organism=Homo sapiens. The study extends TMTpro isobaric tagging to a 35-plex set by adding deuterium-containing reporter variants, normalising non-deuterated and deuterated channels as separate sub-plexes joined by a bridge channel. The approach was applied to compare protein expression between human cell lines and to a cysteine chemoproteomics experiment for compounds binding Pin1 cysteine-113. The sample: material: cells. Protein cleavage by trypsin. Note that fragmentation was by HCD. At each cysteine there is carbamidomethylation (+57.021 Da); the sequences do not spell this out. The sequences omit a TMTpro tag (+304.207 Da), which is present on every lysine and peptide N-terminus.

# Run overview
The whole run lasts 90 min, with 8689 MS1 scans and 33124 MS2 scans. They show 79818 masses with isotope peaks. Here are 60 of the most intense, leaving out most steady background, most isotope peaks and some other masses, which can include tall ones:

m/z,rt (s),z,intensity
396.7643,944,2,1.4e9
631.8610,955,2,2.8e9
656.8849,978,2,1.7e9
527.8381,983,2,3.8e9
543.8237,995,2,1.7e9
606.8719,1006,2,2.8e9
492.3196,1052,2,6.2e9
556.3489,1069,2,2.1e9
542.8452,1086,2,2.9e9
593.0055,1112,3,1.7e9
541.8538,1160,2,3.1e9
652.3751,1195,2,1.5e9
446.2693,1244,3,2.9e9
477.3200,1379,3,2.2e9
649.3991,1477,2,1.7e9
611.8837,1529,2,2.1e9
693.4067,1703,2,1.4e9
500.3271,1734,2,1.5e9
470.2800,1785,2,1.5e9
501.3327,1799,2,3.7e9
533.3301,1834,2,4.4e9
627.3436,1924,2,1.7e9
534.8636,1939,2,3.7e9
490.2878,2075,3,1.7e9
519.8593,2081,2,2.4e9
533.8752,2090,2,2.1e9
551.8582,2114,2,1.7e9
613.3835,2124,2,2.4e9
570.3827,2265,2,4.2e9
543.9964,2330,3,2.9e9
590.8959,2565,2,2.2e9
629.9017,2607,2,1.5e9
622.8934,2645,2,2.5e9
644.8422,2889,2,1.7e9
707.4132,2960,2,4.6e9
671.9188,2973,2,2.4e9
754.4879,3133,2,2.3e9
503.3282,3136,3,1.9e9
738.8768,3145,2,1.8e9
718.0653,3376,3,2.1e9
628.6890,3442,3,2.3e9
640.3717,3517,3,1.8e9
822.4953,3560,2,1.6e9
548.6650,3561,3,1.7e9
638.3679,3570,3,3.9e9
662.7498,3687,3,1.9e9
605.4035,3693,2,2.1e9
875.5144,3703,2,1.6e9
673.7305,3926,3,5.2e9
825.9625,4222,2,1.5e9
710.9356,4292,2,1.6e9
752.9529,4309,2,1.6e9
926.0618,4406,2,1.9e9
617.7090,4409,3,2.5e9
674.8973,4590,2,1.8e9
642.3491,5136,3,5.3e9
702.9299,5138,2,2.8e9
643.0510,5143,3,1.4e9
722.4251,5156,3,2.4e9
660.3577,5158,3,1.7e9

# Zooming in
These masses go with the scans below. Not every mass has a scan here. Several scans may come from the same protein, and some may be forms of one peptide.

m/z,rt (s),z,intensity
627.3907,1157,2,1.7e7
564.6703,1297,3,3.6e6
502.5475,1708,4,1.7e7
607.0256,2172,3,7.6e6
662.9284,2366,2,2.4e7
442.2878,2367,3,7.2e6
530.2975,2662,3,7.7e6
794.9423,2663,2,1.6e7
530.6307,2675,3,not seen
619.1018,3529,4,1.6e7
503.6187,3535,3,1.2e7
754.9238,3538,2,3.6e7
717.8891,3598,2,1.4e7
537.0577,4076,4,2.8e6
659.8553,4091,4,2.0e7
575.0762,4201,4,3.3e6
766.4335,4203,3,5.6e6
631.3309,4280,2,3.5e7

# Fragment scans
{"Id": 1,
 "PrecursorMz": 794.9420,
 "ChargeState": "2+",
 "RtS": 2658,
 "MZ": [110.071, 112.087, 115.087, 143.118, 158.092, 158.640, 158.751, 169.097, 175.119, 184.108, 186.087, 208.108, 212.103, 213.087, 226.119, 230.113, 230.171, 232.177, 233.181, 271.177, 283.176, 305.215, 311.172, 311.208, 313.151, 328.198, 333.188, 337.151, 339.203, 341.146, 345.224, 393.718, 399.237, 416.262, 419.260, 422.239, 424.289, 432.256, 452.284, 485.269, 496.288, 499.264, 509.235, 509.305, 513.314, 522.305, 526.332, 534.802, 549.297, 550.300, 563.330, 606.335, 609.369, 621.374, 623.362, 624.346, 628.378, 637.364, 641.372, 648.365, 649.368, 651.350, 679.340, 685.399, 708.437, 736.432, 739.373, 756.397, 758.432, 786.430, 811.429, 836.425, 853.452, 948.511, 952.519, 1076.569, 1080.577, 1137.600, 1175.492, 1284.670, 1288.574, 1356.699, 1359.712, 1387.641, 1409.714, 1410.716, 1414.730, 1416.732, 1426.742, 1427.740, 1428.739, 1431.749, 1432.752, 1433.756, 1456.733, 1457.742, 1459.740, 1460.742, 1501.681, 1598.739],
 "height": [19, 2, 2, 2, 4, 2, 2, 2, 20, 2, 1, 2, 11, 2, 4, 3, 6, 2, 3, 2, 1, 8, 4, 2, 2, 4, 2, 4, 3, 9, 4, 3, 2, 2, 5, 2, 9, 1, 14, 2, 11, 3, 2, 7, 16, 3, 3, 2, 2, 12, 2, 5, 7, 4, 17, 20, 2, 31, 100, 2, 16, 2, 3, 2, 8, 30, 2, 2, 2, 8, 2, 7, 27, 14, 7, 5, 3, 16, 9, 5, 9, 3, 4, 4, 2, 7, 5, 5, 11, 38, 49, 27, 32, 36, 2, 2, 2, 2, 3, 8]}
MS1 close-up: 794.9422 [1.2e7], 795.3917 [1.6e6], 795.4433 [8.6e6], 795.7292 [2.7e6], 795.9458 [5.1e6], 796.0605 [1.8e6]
Top candidate: FGQVPDQPAGLR
Reliability: confident
Alternative assignments: none
Labelled peaks: [(175.119, "y1"), (345.224, "y3"), (416.262, "y4"), (513.314, "y5"), (641.372, "y6"), (756.397, "y7"), (853.452, "y8"), (952.519, "y9"), (1080.577, "y10"), (1137.600, "y11"), (452.284, "b1"), (509.305, "b2"), (637.364, "b3"), (736.432, "b4"), (948.511, "b6"), (1076.569, "b7"), (158.092, "y1-NH3"), (271.177, "y2-NH3"), (328.198, "y3-NH3"), (399.237, "y4-NH3"), (496.288, "y5-NH3"), (624.346, "y6-NH3"), (739.373, "y7-NH3"), (836.425, "y8-NH3"), (424.289, "a1"), (609.369, "a3"), (708.437, "a4"), (786.430, "precursor-NH3²⁺"), (169.097, "internal PA"), (186.087, "internal GQ"), (213.087, "internal PD"), (226.119, "internal QP"), (339.203, "internal PAGL"), (341.146, "internal PDQ"), (509.235, "internal PDQPA"), (112.087, "Imm-R-NH3"), (305.215, "tag ion")]

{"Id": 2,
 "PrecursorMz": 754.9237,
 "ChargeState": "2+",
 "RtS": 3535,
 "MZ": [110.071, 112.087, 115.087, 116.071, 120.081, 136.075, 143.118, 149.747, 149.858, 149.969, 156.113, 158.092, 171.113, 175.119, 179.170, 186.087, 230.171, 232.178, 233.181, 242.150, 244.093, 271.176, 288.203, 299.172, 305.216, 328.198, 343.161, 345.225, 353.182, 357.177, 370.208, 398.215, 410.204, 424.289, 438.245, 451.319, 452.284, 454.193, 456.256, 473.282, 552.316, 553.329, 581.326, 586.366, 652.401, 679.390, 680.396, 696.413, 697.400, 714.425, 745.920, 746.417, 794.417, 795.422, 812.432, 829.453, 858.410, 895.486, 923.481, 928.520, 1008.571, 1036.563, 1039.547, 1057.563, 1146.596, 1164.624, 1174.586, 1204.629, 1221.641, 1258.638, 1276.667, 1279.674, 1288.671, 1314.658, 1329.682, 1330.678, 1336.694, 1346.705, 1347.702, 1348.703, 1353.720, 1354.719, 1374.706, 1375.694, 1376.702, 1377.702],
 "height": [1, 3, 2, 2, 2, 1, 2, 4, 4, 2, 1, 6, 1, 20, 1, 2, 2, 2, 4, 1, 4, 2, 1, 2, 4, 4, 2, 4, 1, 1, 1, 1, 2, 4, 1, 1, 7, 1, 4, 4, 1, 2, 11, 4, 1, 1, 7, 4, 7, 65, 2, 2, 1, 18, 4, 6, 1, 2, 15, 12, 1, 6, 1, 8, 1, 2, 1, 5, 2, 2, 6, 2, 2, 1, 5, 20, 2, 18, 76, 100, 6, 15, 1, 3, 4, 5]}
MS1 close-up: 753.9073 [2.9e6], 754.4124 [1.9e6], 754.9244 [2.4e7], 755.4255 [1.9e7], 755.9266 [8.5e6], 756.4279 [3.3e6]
Top candidate: FEVDQLQGLR
Reliability: confident
Alternative assignments: none
Labelled peaks: [(175.119, "y1"), (288.203, "y2"), (345.225, "y3"), (473.282, "y4"), (586.366, "y5"), (714.425, "y6"), (829.453, "y7"), (928.520, "y8"), (1057.563, "y9"), (452.284, "b1"), (581.326, "b2"), (680.396, "b3"), (795.422, "b4"), (923.481, "b5"), (1036.563, "b6"), (1164.624, "b7"), (1221.641, "b8"), (158.092, "y1-NH3"), (271.176, "y2-NH3"), (328.198, "y3-NH3"), (456.256, "y4-NH3"), (697.400, "y6-NH3"), (812.432, "y7-NH3"), (1039.547, "y9-H2O"), (424.289, "a1"), (553.329, "a2"), (652.401, "a3"), (895.486, "a5"), (1008.571, "a6"), (745.920, "precursor-H2O²⁺"), (746.417, "precursor-NH3²⁺"), (143.118, "internal GL-CO"), (171.113, "internal GL"), (186.087, "internal QG"), (242.150, "internal QL"), (244.093, "internal DQ"), (299.172, "internal LQG"), (343.161, "internal VDQ"), (357.177, "internal DQL"), (370.208, "internal QLQ"), (112.087, "Imm-R-NH3"), (120.081, "Imm-F"), (305.216, "tag ion")]

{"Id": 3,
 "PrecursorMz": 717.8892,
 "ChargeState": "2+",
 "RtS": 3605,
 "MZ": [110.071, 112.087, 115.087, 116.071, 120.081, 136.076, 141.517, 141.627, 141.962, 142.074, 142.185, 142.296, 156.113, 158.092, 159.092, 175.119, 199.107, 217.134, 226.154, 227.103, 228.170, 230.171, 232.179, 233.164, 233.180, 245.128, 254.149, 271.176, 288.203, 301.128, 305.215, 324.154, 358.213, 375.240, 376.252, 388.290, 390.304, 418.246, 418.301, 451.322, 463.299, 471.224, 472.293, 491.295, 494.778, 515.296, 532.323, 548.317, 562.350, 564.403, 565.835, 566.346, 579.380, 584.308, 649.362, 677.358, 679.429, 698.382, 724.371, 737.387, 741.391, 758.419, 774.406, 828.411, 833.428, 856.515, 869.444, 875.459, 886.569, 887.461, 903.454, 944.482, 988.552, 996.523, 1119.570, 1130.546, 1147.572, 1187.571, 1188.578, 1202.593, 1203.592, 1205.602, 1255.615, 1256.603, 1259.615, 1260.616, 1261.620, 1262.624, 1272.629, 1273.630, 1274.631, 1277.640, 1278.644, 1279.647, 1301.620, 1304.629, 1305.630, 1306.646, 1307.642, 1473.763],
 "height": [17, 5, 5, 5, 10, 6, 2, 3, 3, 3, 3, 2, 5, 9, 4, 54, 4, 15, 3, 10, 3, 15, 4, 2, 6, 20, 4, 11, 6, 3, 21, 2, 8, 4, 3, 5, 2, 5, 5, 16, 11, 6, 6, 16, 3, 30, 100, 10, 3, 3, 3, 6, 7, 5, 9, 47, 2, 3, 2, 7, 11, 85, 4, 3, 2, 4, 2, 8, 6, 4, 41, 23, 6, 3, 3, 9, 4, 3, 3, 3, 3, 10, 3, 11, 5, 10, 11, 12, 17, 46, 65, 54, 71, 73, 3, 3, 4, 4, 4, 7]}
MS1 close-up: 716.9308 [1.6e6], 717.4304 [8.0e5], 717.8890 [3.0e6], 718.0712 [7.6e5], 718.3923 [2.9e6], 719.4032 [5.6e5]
Top candidate: WGEPEPFLR
Reliability: confident
Alternative assignments: none
Labelled peaks: [(175.119, "y1"), (288.203, "y2"), (532.323, "y4"), (758.419, "y6"), (887.461, "y7"), (944.482, "y8"), (491.295, "b1"), (548.317, "b2"), (677.358, "b3"), (774.406, "b4"), (903.454, "b5"), (1147.572, "b7"), (158.092, "y1-NH3"), (271.176, "y2-NH3"), (418.246, "y3-NH3"), (515.296, "y4-NH3"), (741.391, "y6-NH3"), (869.444, "y7-H2O"), (463.299, "a1"), (649.362, "a3"), (875.459, "a5"), (199.107, "internal EP-CO"), (217.134, "internal PF-CO"), (227.103, "internal EP"), (245.128, "internal PF"), (324.154, "internal PEP"), (358.213, "internal PFL"), (471.224, "internal PEPF"), (584.308, "internal PEPFL"), (112.087, "Imm-R-NH3"), (120.081, "Imm-F"), (159.092, "Imm-W"), (305.215, "tag ion")]

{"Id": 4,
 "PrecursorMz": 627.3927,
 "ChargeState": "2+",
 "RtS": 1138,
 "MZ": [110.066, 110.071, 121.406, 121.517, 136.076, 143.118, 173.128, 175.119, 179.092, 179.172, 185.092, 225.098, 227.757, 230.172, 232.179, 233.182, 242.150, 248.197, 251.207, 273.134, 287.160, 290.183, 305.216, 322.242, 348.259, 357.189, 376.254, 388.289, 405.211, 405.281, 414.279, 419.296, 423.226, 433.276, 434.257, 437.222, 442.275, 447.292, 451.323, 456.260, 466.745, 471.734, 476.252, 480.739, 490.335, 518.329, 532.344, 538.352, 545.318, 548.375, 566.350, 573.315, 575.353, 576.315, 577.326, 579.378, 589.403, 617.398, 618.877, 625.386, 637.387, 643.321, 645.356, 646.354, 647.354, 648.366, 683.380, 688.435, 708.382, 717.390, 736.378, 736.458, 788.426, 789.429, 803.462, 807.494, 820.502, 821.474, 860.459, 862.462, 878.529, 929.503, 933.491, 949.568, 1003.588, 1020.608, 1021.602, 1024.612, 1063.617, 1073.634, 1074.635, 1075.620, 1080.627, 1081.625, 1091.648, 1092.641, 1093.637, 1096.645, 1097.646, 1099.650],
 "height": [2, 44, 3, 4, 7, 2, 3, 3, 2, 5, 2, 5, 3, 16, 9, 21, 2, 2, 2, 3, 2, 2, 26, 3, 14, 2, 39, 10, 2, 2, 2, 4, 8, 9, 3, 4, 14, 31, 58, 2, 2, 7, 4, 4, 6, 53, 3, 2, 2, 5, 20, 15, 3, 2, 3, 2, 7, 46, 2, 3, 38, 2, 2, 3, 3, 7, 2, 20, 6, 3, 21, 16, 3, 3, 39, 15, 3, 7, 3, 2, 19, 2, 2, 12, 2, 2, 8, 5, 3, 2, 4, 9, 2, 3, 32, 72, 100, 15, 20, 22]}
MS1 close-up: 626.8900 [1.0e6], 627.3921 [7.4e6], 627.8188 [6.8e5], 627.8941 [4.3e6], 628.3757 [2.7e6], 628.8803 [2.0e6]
Top candidate: AAAVADK
Reliability: confident
Alternative assignments: none
Labelled peaks: [(451.323, "y1"), (566.350, "y2"), (637.387, "y3"), (736.458, "y4"), (807.494, "y5"), (878.529, "y6"), (376.254, "b1"), (447.292, "b2"), (518.329, "b3"), (617.398, "b4"), (688.435, "b5"), (803.462, "b6"), (348.259, "a1"), (419.296, "a2"), (490.335, "a3"), (589.403, "a4"), (618.877, "precursor-NH3²⁺"), (242.150, "internal AAV"), (305.216, "tag ion")]

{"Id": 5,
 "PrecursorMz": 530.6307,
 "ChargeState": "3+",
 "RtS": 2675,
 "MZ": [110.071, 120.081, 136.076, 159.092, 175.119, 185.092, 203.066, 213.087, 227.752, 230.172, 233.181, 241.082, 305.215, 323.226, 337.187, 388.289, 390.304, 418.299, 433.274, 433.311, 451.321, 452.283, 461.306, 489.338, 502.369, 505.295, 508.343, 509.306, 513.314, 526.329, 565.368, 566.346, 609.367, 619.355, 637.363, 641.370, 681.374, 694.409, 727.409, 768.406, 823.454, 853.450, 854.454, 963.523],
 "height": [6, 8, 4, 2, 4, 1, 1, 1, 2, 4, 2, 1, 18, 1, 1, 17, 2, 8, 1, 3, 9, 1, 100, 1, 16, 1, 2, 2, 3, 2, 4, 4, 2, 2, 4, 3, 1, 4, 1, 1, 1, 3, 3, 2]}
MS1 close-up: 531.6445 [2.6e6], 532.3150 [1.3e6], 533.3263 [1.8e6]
Top candidate: FGQVPDQPAGLR selected as M+1
Reliability: fairly confident
Alternative assignments: none
Labelled peaks: [(175.119, "y1"), (513.314, "y5"), (641.370, "y6"), (853.450, "y8"), (452.283, "b1"), (509.306, "b2"), (637.363, "b3"), (619.355, "b3-H2O"), (609.367, "a3"), (120.081, "Imm-F"), (305.215, "tag ion"), (854.454, "y8 M+1")]

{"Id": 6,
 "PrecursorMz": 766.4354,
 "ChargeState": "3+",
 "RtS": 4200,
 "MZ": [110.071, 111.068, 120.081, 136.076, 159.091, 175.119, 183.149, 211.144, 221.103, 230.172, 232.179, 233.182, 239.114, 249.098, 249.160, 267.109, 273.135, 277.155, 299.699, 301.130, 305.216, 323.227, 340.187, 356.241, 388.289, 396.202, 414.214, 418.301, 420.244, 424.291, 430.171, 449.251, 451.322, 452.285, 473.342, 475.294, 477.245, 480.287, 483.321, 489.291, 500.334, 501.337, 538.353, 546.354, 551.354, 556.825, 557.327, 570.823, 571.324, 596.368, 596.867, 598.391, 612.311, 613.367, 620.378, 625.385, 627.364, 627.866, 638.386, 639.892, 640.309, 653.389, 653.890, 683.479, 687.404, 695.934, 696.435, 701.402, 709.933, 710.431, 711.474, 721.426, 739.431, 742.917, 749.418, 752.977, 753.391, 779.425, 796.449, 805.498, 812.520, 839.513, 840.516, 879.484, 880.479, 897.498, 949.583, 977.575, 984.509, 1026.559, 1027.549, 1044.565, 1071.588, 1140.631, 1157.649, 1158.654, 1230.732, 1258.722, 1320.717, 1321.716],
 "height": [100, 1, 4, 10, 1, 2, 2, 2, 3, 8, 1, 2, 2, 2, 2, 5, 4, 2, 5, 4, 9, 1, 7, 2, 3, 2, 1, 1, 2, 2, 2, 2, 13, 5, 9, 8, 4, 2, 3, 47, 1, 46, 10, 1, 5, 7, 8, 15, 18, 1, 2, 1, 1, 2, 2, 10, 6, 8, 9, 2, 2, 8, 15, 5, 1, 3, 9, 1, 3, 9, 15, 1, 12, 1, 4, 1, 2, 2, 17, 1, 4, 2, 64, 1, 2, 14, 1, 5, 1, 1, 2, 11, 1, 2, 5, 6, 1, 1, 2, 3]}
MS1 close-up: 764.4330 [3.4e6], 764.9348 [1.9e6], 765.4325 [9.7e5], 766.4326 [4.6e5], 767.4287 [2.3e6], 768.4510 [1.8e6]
Top candidate: PVPLEHYLFTGNSSK
Reliability: confident
Alternative assignments: none
Labelled peaks: [(451.322, "y1"), (538.353, "y2"), (625.385, "y3"), (739.431, "y4"), (796.449, "y5"), (897.498, "y6"), (449.251, "y6²⁺"), (1044.565, "y7"), (1157.649, "y8"), (1320.717, "y9"), (501.337, "b2"), (598.391, "b3"), (711.474, "b4"), (840.516, "b5"), (977.575, "b6"), (489.291, "b6²⁺"), (1140.631, "b7"), (570.823, "b7²⁺"), (627.364, "b8²⁺"), (880.479, "b13²⁺"), (779.425, "y5-NH3"), (879.484, "y6-H2O"), (1026.559, "y7-H2O"), (483.321, "b2-H2O"), (480.287, "b6-H2O²⁺"), (473.342, "a2"), (683.479, "a4"), (812.520, "a5"), (949.583, "a6"), (183.149, "internal PL-CO"), (211.144, "internal PL"), (239.114, "internal EH-CO"), (249.098, "internal EH-H2O"), (249.160, "internal YL-CO"), (267.109, "internal EH"), (273.135, "internal HY-CO"), (277.155, "internal YL"), (301.130, "internal HY"), (340.187, "internal PLE"), (414.214, "internal HYL"), (430.171, "internal EHY"), (477.245, "internal PLEH"), (640.309, "internal PLEHY"), (753.391, "internal PLEHYL"), (110.071, "Imm-H"), (120.081, "Imm-F"), (136.076, "Imm-Y"), (305.216, "tag ion"), (571.324, "b7²⁺ M+1"), (627.866, "b8²⁺ M+1"), (1158.654, "y8 M+1"), (1321.716, "y9 M+1")]

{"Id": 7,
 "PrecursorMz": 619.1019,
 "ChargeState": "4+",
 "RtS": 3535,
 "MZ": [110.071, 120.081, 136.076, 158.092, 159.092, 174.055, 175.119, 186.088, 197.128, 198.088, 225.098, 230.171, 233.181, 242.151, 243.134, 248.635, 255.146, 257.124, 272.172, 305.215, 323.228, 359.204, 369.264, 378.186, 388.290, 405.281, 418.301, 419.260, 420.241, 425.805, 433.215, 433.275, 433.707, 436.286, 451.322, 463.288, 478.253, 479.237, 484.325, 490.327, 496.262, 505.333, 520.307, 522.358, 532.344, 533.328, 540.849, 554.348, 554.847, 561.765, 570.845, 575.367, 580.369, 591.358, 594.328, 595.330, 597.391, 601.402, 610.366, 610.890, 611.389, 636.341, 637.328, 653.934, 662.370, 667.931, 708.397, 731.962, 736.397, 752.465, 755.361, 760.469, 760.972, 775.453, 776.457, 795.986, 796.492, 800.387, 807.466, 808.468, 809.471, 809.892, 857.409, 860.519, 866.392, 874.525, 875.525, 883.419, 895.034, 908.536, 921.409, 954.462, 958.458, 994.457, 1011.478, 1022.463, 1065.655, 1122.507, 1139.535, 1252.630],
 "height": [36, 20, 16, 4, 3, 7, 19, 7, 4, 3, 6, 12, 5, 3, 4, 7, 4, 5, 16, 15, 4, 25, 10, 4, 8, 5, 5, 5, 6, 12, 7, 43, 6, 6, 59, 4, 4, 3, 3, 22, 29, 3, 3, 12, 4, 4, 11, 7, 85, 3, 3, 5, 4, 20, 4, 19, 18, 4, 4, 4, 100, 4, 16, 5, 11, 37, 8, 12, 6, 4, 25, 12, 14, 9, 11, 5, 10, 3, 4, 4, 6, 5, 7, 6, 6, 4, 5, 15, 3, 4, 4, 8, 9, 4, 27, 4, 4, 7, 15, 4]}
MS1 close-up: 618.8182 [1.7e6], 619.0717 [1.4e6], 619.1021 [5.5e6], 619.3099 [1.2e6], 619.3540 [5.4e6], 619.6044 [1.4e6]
Top candidate: KLEELIQGAQCVHSPR
Reliability: confident
Alternative assignments: none
Labelled peaks: [(175.119, "y1"), (272.172, "y2"), (359.204, "y3"), (496.262, "y4"), (248.635, "y4²⁺"), (595.330, "y5"), (755.361, "y6"), (378.186, "y6²⁺"), (883.419, "y7"), (954.462, "y8"), (1011.478, "y9"), (1139.535, "y10"), (1252.630, "y11"), (369.264, "b1²⁺"), (425.805, "b2²⁺"), (490.327, "b3²⁺"), (554.847, "b4²⁺"), (611.389, "b5²⁺"), (667.931, "b6²⁺"), (731.962, "b7²⁺"), (760.469, "b8²⁺"), (795.986, "b9²⁺"), (158.092, "y1-NH3"), (255.146, "y2-NH3"), (478.253, "y4-H2O"), (479.237, "y4-NH3"), (866.392, "y7-NH3"), (433.215, "y7-H2O²⁺"), (433.707, "y7-NH3²⁺"), (994.457, "y9-NH3"), (1122.507, "y10-NH3"), (561.765, "y10-NH3²⁺"), (186.088, "internal QG"), (225.098, "internal HS"), (242.151, "internal IQ"), (243.134, "internal LE"), (257.124, "internal QGA"), (110.071, "Imm-H"), (305.215, "tag ion"), (760.972, "b8²⁺ M+1")]

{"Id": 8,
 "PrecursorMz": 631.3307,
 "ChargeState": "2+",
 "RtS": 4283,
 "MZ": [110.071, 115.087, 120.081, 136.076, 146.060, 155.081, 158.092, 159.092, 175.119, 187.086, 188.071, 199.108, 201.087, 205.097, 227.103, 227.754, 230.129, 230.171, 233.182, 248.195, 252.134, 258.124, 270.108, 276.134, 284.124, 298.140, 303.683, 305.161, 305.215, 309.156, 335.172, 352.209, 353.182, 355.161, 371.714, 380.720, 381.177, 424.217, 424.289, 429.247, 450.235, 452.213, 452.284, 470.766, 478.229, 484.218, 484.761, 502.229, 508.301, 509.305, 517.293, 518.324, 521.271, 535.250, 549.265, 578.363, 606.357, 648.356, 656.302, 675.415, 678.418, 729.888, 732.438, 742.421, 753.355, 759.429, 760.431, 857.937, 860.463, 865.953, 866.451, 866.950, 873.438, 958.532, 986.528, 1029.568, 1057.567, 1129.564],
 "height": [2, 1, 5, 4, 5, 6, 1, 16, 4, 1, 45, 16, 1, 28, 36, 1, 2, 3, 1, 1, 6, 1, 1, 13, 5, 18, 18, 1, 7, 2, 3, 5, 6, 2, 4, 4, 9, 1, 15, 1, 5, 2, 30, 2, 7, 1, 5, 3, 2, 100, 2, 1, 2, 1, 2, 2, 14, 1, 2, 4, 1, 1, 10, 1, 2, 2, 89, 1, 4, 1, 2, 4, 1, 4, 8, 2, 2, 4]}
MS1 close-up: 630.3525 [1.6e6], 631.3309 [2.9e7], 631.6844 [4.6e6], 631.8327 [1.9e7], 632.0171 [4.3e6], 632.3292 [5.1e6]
Top candidate: FGPPGPEAW
Reliability: confident
Alternative assignments: none
Labelled peaks: [(205.097, "y1"), (276.134, "y2"), (502.229, "y4"), (656.302, "y6"), (753.355, "y7"), (452.284, "b1"), (509.305, "b2"), (606.357, "b3"), (760.431, "b5"), (986.528, "b7"), (1057.567, "b8"), (187.086, "y1-H2O"), (258.124, "y2-H2O"), (484.218, "y4-H2O"), (742.421, "b5-H2O"), (424.289, "a1"), (578.363, "a3"), (732.438, "a5"), (958.532, "a7"), (1029.568, "a8"), (155.081, "internal GP"), (199.108, "internal PE-CO"), (201.087, "internal EA"), (227.103, "internal PE"), (252.134, "internal GPP"), (284.124, "internal GPE"), (298.140, "internal PEA"), (309.156, "internal GPPG"), (355.161, "internal GPEA"), (381.177, "internal PGPE"), (452.213, "internal PGPEA"), (478.229, "internal PPGPE"), (549.265, "internal PPGPEA"), (120.081, "Imm-F"), (159.092, "Imm-W"), (305.215, "tag ion")]

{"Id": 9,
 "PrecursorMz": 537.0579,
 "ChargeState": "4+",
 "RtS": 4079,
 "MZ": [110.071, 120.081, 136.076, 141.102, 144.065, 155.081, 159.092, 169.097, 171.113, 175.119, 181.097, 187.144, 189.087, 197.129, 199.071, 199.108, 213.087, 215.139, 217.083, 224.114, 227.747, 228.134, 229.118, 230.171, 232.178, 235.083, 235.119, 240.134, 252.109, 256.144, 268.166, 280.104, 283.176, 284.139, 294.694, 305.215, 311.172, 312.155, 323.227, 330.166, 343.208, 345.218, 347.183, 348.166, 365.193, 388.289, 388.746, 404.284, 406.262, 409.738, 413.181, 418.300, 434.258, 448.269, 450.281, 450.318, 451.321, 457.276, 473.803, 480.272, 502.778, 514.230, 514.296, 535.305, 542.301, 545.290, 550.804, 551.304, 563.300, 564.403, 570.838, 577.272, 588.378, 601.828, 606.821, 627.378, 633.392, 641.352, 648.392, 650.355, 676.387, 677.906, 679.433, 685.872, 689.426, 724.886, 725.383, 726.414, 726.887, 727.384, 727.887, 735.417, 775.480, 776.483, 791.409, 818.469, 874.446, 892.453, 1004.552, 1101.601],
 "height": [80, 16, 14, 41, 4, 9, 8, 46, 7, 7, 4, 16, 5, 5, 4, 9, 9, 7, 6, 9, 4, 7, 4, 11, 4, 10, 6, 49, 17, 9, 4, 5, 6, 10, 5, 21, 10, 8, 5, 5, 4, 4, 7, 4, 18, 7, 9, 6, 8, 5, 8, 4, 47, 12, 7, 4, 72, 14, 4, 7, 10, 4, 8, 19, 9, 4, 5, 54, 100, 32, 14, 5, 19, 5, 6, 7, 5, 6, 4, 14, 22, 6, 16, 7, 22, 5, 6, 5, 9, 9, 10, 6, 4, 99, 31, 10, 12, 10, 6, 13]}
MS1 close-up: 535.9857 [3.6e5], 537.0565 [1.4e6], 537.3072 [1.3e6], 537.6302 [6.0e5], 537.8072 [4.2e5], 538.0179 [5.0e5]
Top candidate: EELDTLLNHPDIK
Reliability: confident
Alternative assignments: none
Labelled peaks: [(451.321, "y1"), (564.403, "y2"), (679.433, "y3"), (776.483, "y4"), (388.746, "y4²⁺"), (457.276, "y5²⁺"), (514.296, "y6²⁺"), (570.838, "y7²⁺"), (627.378, "y8²⁺"), (677.906, "y9²⁺"), (735.417, "y10²⁺"), (434.258, "b1"), (563.300, "b2"), (676.387, "b3"), (791.409, "b4"), (892.453, "b5"), (448.269, "y5-H2O²⁺"), (726.414, "y10-H2O²⁺"), (545.290, "b2-H2O"), (874.446, "b5-H2O"), (724.886, "b10-H2O²⁺"), (725.383, "b10-NH3²⁺"), (406.262, "a1"), (535.305, "a2"), (648.392, "a3"), (187.144, "internal TL-CO"), (189.087, "internal DT-CO"), (197.129, "internal TL-H2O"), (199.071, "internal DT-H2O"), (213.087, "internal PD"), (215.139, "internal TL"), (217.083, "internal DT"), (224.114, "internal NH-CO"), (228.134, "internal LN"), (229.118, "internal LD"), (235.119, "internal HP"), (252.109, "internal NH"), (312.155, "internal LDT-H2O"), (330.166, "internal LDT"), (365.193, "internal LNH"), (110.071, "Imm-H"), (305.215, "tag ion")]

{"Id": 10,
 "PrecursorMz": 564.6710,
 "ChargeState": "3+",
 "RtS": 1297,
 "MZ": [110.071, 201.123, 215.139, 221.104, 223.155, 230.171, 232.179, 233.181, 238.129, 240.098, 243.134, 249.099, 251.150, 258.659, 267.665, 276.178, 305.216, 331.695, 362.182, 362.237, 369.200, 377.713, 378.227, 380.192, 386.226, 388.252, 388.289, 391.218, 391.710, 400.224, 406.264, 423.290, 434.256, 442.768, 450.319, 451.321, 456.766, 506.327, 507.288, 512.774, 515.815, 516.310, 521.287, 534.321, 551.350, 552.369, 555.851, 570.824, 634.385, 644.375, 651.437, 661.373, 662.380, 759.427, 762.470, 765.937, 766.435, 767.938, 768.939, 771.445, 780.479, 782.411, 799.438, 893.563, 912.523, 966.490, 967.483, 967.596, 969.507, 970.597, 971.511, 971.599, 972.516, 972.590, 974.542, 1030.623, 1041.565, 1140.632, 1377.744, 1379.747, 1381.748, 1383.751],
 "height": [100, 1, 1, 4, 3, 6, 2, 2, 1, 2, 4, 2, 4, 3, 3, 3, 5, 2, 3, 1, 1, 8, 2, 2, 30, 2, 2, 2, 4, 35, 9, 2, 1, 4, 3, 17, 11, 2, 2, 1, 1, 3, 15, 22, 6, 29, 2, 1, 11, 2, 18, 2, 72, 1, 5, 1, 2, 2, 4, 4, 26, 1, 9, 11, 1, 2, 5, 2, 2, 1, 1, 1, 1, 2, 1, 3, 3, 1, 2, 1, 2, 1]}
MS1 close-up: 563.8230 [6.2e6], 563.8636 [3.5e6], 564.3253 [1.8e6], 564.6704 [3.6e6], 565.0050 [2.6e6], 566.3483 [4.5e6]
Top candidate: TQQHLEVTK
Reliability: confident
Alternative assignments: none
Labelled peaks: [(451.321, "y1"), (552.369, "y2"), (651.437, "y3"), (780.479, "y4"), (893.563, "y5"), (1030.623, "y6"), (515.815, "y6²⁺"), (406.264, "b1"), (534.321, "b2"), (662.380, "b3"), (799.438, "b4"), (400.224, "b4²⁺"), (912.523, "b5"), (456.766, "b5²⁺"), (1041.565, "b6"), (521.287, "b6²⁺"), (1140.632, "b7"), (570.824, "b7²⁺"), (762.470, "y4-H2O"), (516.310, "b2-H2O"), (644.375, "b3-H2O"), (782.411, "b4-NH3"), (391.218, "b4-H2O²⁺"), (391.710, "b4-NH3²⁺"), (512.774, "b6-NH3²⁺"), (506.327, "a2"), (634.385, "a3"), (771.445, "a4"), (201.123, "internal VT"), (215.139, "internal LE-CO"), (223.155, "internal HL-CO"), (243.134, "internal LE"), (251.150, "internal HL"), (362.182, "internal HLE-H2O"), (380.192, "internal HLE"), (110.071, "Imm-H"), (305.216, "tag ion")]

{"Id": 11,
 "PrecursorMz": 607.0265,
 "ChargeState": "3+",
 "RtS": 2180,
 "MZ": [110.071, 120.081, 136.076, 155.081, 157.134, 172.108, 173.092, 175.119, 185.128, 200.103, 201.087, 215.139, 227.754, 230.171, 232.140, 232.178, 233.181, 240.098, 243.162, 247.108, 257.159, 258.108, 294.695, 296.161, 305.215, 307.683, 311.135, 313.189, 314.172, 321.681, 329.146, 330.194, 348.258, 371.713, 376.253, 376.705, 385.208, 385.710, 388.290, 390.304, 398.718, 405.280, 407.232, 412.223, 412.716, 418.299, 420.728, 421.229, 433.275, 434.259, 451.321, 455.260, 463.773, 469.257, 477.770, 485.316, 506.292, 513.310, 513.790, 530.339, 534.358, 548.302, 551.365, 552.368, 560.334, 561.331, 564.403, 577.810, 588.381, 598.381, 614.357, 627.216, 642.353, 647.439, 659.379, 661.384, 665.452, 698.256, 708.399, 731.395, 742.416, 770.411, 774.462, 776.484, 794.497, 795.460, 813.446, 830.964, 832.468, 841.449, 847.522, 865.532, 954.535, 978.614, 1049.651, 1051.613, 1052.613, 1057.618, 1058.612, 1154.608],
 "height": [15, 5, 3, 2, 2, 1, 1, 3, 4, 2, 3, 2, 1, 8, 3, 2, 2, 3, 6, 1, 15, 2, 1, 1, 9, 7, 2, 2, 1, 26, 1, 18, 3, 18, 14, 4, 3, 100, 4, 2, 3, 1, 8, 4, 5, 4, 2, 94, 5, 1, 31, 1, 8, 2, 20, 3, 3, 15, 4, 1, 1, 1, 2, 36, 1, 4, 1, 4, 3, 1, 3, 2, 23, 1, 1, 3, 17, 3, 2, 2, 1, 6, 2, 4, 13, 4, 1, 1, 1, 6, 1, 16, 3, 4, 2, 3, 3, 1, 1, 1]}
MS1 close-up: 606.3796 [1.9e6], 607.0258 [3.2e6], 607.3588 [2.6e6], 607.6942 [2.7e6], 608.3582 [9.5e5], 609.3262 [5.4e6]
Top candidate: AHEQALAELTK
Reliability: confident
Alternative assignments: none
Labelled peaks: [(451.321, "y1"), (552.368, "y2"), (665.452, "y3"), (794.497, "y4"), (865.532, "y5"), (978.614, "y6"), (1049.651, "y7"), (376.253, "b1"), (513.310, "b2"), (257.159, "b2²⁺"), (642.353, "b3"), (321.681, "b3²⁺"), (770.411, "b4"), (385.710, "b4²⁺"), (841.449, "b5"), (421.229, "b5²⁺"), (954.535, "b6"), (477.770, "b6²⁺"), (1154.608, "b8"), (577.810, "b8²⁺"), (534.358, "y2-H2O"), (647.439, "y3-H2O"), (776.484, "y4-H2O"), (847.522, "y5-H2O"), (376.705, "b4-H2O²⁺"), (412.223, "b5-H2O²⁺"), (412.716, "b5-NH3²⁺"), (469.257, "b6-NH3²⁺"), (348.258, "a1"), (485.316, "a2"), (614.357, "a3"), (742.416, "a4"), (157.134, "internal AL-CO"), (172.108, "internal QA-CO"), (173.092, "internal AE-CO"), (185.128, "internal AL"), (200.103, "internal QA"), (201.087, "internal AE"), (215.139, "internal LT"), (240.098, "internal EQ-H2O"), (258.108, "internal EQ"), (296.161, "internal LAE-H2O"), (311.135, "internal EQA-H2O"), (313.189, "internal QAL"), (314.172, "internal LAE"), (329.146, "internal EQA"), (385.208, "internal ALAE"), (110.071, "Imm-H"), (305.215, "tag ion")]

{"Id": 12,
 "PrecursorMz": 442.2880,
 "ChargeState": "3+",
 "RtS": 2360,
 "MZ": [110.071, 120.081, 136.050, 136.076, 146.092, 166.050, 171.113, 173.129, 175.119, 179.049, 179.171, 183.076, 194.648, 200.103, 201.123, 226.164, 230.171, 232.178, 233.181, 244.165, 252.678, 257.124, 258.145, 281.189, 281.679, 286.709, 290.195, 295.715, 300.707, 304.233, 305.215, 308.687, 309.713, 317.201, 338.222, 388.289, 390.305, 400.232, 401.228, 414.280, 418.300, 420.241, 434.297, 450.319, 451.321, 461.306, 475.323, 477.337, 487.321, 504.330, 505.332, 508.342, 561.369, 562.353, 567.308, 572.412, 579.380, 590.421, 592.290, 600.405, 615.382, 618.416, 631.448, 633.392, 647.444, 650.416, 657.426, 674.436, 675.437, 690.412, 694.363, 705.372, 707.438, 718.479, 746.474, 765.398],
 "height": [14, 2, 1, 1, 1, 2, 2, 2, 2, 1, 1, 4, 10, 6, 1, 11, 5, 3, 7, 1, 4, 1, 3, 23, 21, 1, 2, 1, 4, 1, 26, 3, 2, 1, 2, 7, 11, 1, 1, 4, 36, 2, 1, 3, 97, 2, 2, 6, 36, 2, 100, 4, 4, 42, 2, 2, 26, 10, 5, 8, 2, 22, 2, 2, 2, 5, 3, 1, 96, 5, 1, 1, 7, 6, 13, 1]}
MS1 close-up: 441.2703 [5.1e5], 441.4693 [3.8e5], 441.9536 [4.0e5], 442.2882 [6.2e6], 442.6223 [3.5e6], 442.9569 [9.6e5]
Top candidate: LSLGAQK
Reliability: confident
Alternative assignments: none
Labelled peaks: [(451.321, "y1"), (226.164, "y1²⁺"), (579.380, "y2"), (290.195, "y2²⁺"), (650.416, "y3"), (707.438, "y4"), (418.300, "b1"), (505.332, "b2"), (618.416, "b3"), (675.437, "b4"), (746.474, "b5"), (434.297, "y1-NH3"), (561.369, "y2-H2O"), (562.353, "y2-NH3"), (281.679, "y2-NH3²⁺"), (633.392, "y3-NH3"), (317.201, "y3-NH3²⁺"), (690.412, "y4-NH3"), (487.321, "b2-H2O"), (600.405, "b3-H2O"), (657.426, "b4-H2O"), (390.305, "a1"), (477.337, "a2"), (590.421, "a3"), (647.444, "a4"), (718.479, "a5"), (171.113, "internal LG"), (173.129, "internal SL-CO"), (200.103, "internal AQ"), (201.123, "internal SL"), (257.124, "internal GAQ"), (258.145, "internal SLG"), (305.215, "tag ion")]

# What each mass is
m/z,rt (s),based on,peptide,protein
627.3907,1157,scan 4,AAAVADK,ITPRID2 (or a close relative)
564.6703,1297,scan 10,TQQHLEVTK,RUFY2
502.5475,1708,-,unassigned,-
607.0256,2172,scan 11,AHEQALAELTK,SKIC2
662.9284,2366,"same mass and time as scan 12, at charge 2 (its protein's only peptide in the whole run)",LSLGAQK,SH2D4A (rests on one peptide)
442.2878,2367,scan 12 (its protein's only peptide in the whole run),LSLGAQK,SH2D4A (rests on one peptide)
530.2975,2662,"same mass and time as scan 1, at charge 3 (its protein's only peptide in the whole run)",FGQVPDQPAGLR,PREB (rests on one peptide)
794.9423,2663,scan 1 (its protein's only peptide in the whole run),FGQVPDQPAGLR,PREB (rests on one peptide)
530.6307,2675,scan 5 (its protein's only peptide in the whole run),FGQVPDQPAGLR selected as M+1,PREB (rests on one peptide)
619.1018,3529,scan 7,KLEELIQGAQCVHSPR,SKIC2
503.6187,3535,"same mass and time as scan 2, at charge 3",FEVDQLQGLR,ITPRID2
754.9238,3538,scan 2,FEVDQLQGLR,ITPRID2
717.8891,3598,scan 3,WGEPEPFLR,POLD1
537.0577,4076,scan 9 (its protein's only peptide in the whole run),EELDTLLNHPDIK,ARL6 (rests on one peptide)
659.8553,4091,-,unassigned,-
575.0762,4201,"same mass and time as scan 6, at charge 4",PVPLEHYLFTGNSSK,SKIC2
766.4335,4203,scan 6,PVPLEHYLFTGNSSK,SKIC2
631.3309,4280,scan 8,FGPPGPEAW,POLD1

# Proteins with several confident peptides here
- Scans 2 and 4: 2 peptides of Protein ITPRID2 (ITPRID2, P28290). These scans cover residues 582-588 and 999-1008 of its 1259 residues. 1 of the peptides could also come from a close relative.
- Scans 3 and 8: 2 peptides of DNA polymerase delta catalytic subunit (POLD1, P28340). These scans cover residues 344-352 and 1099-1107 of its 1107 residues.
- Scans 6, 7 and 11: 3 peptides of Superkiller complex protein 2 (SKIC2, Q15477). These scans cover residues 484-498, 781-791 and 1004-1019 of its 1246 residues.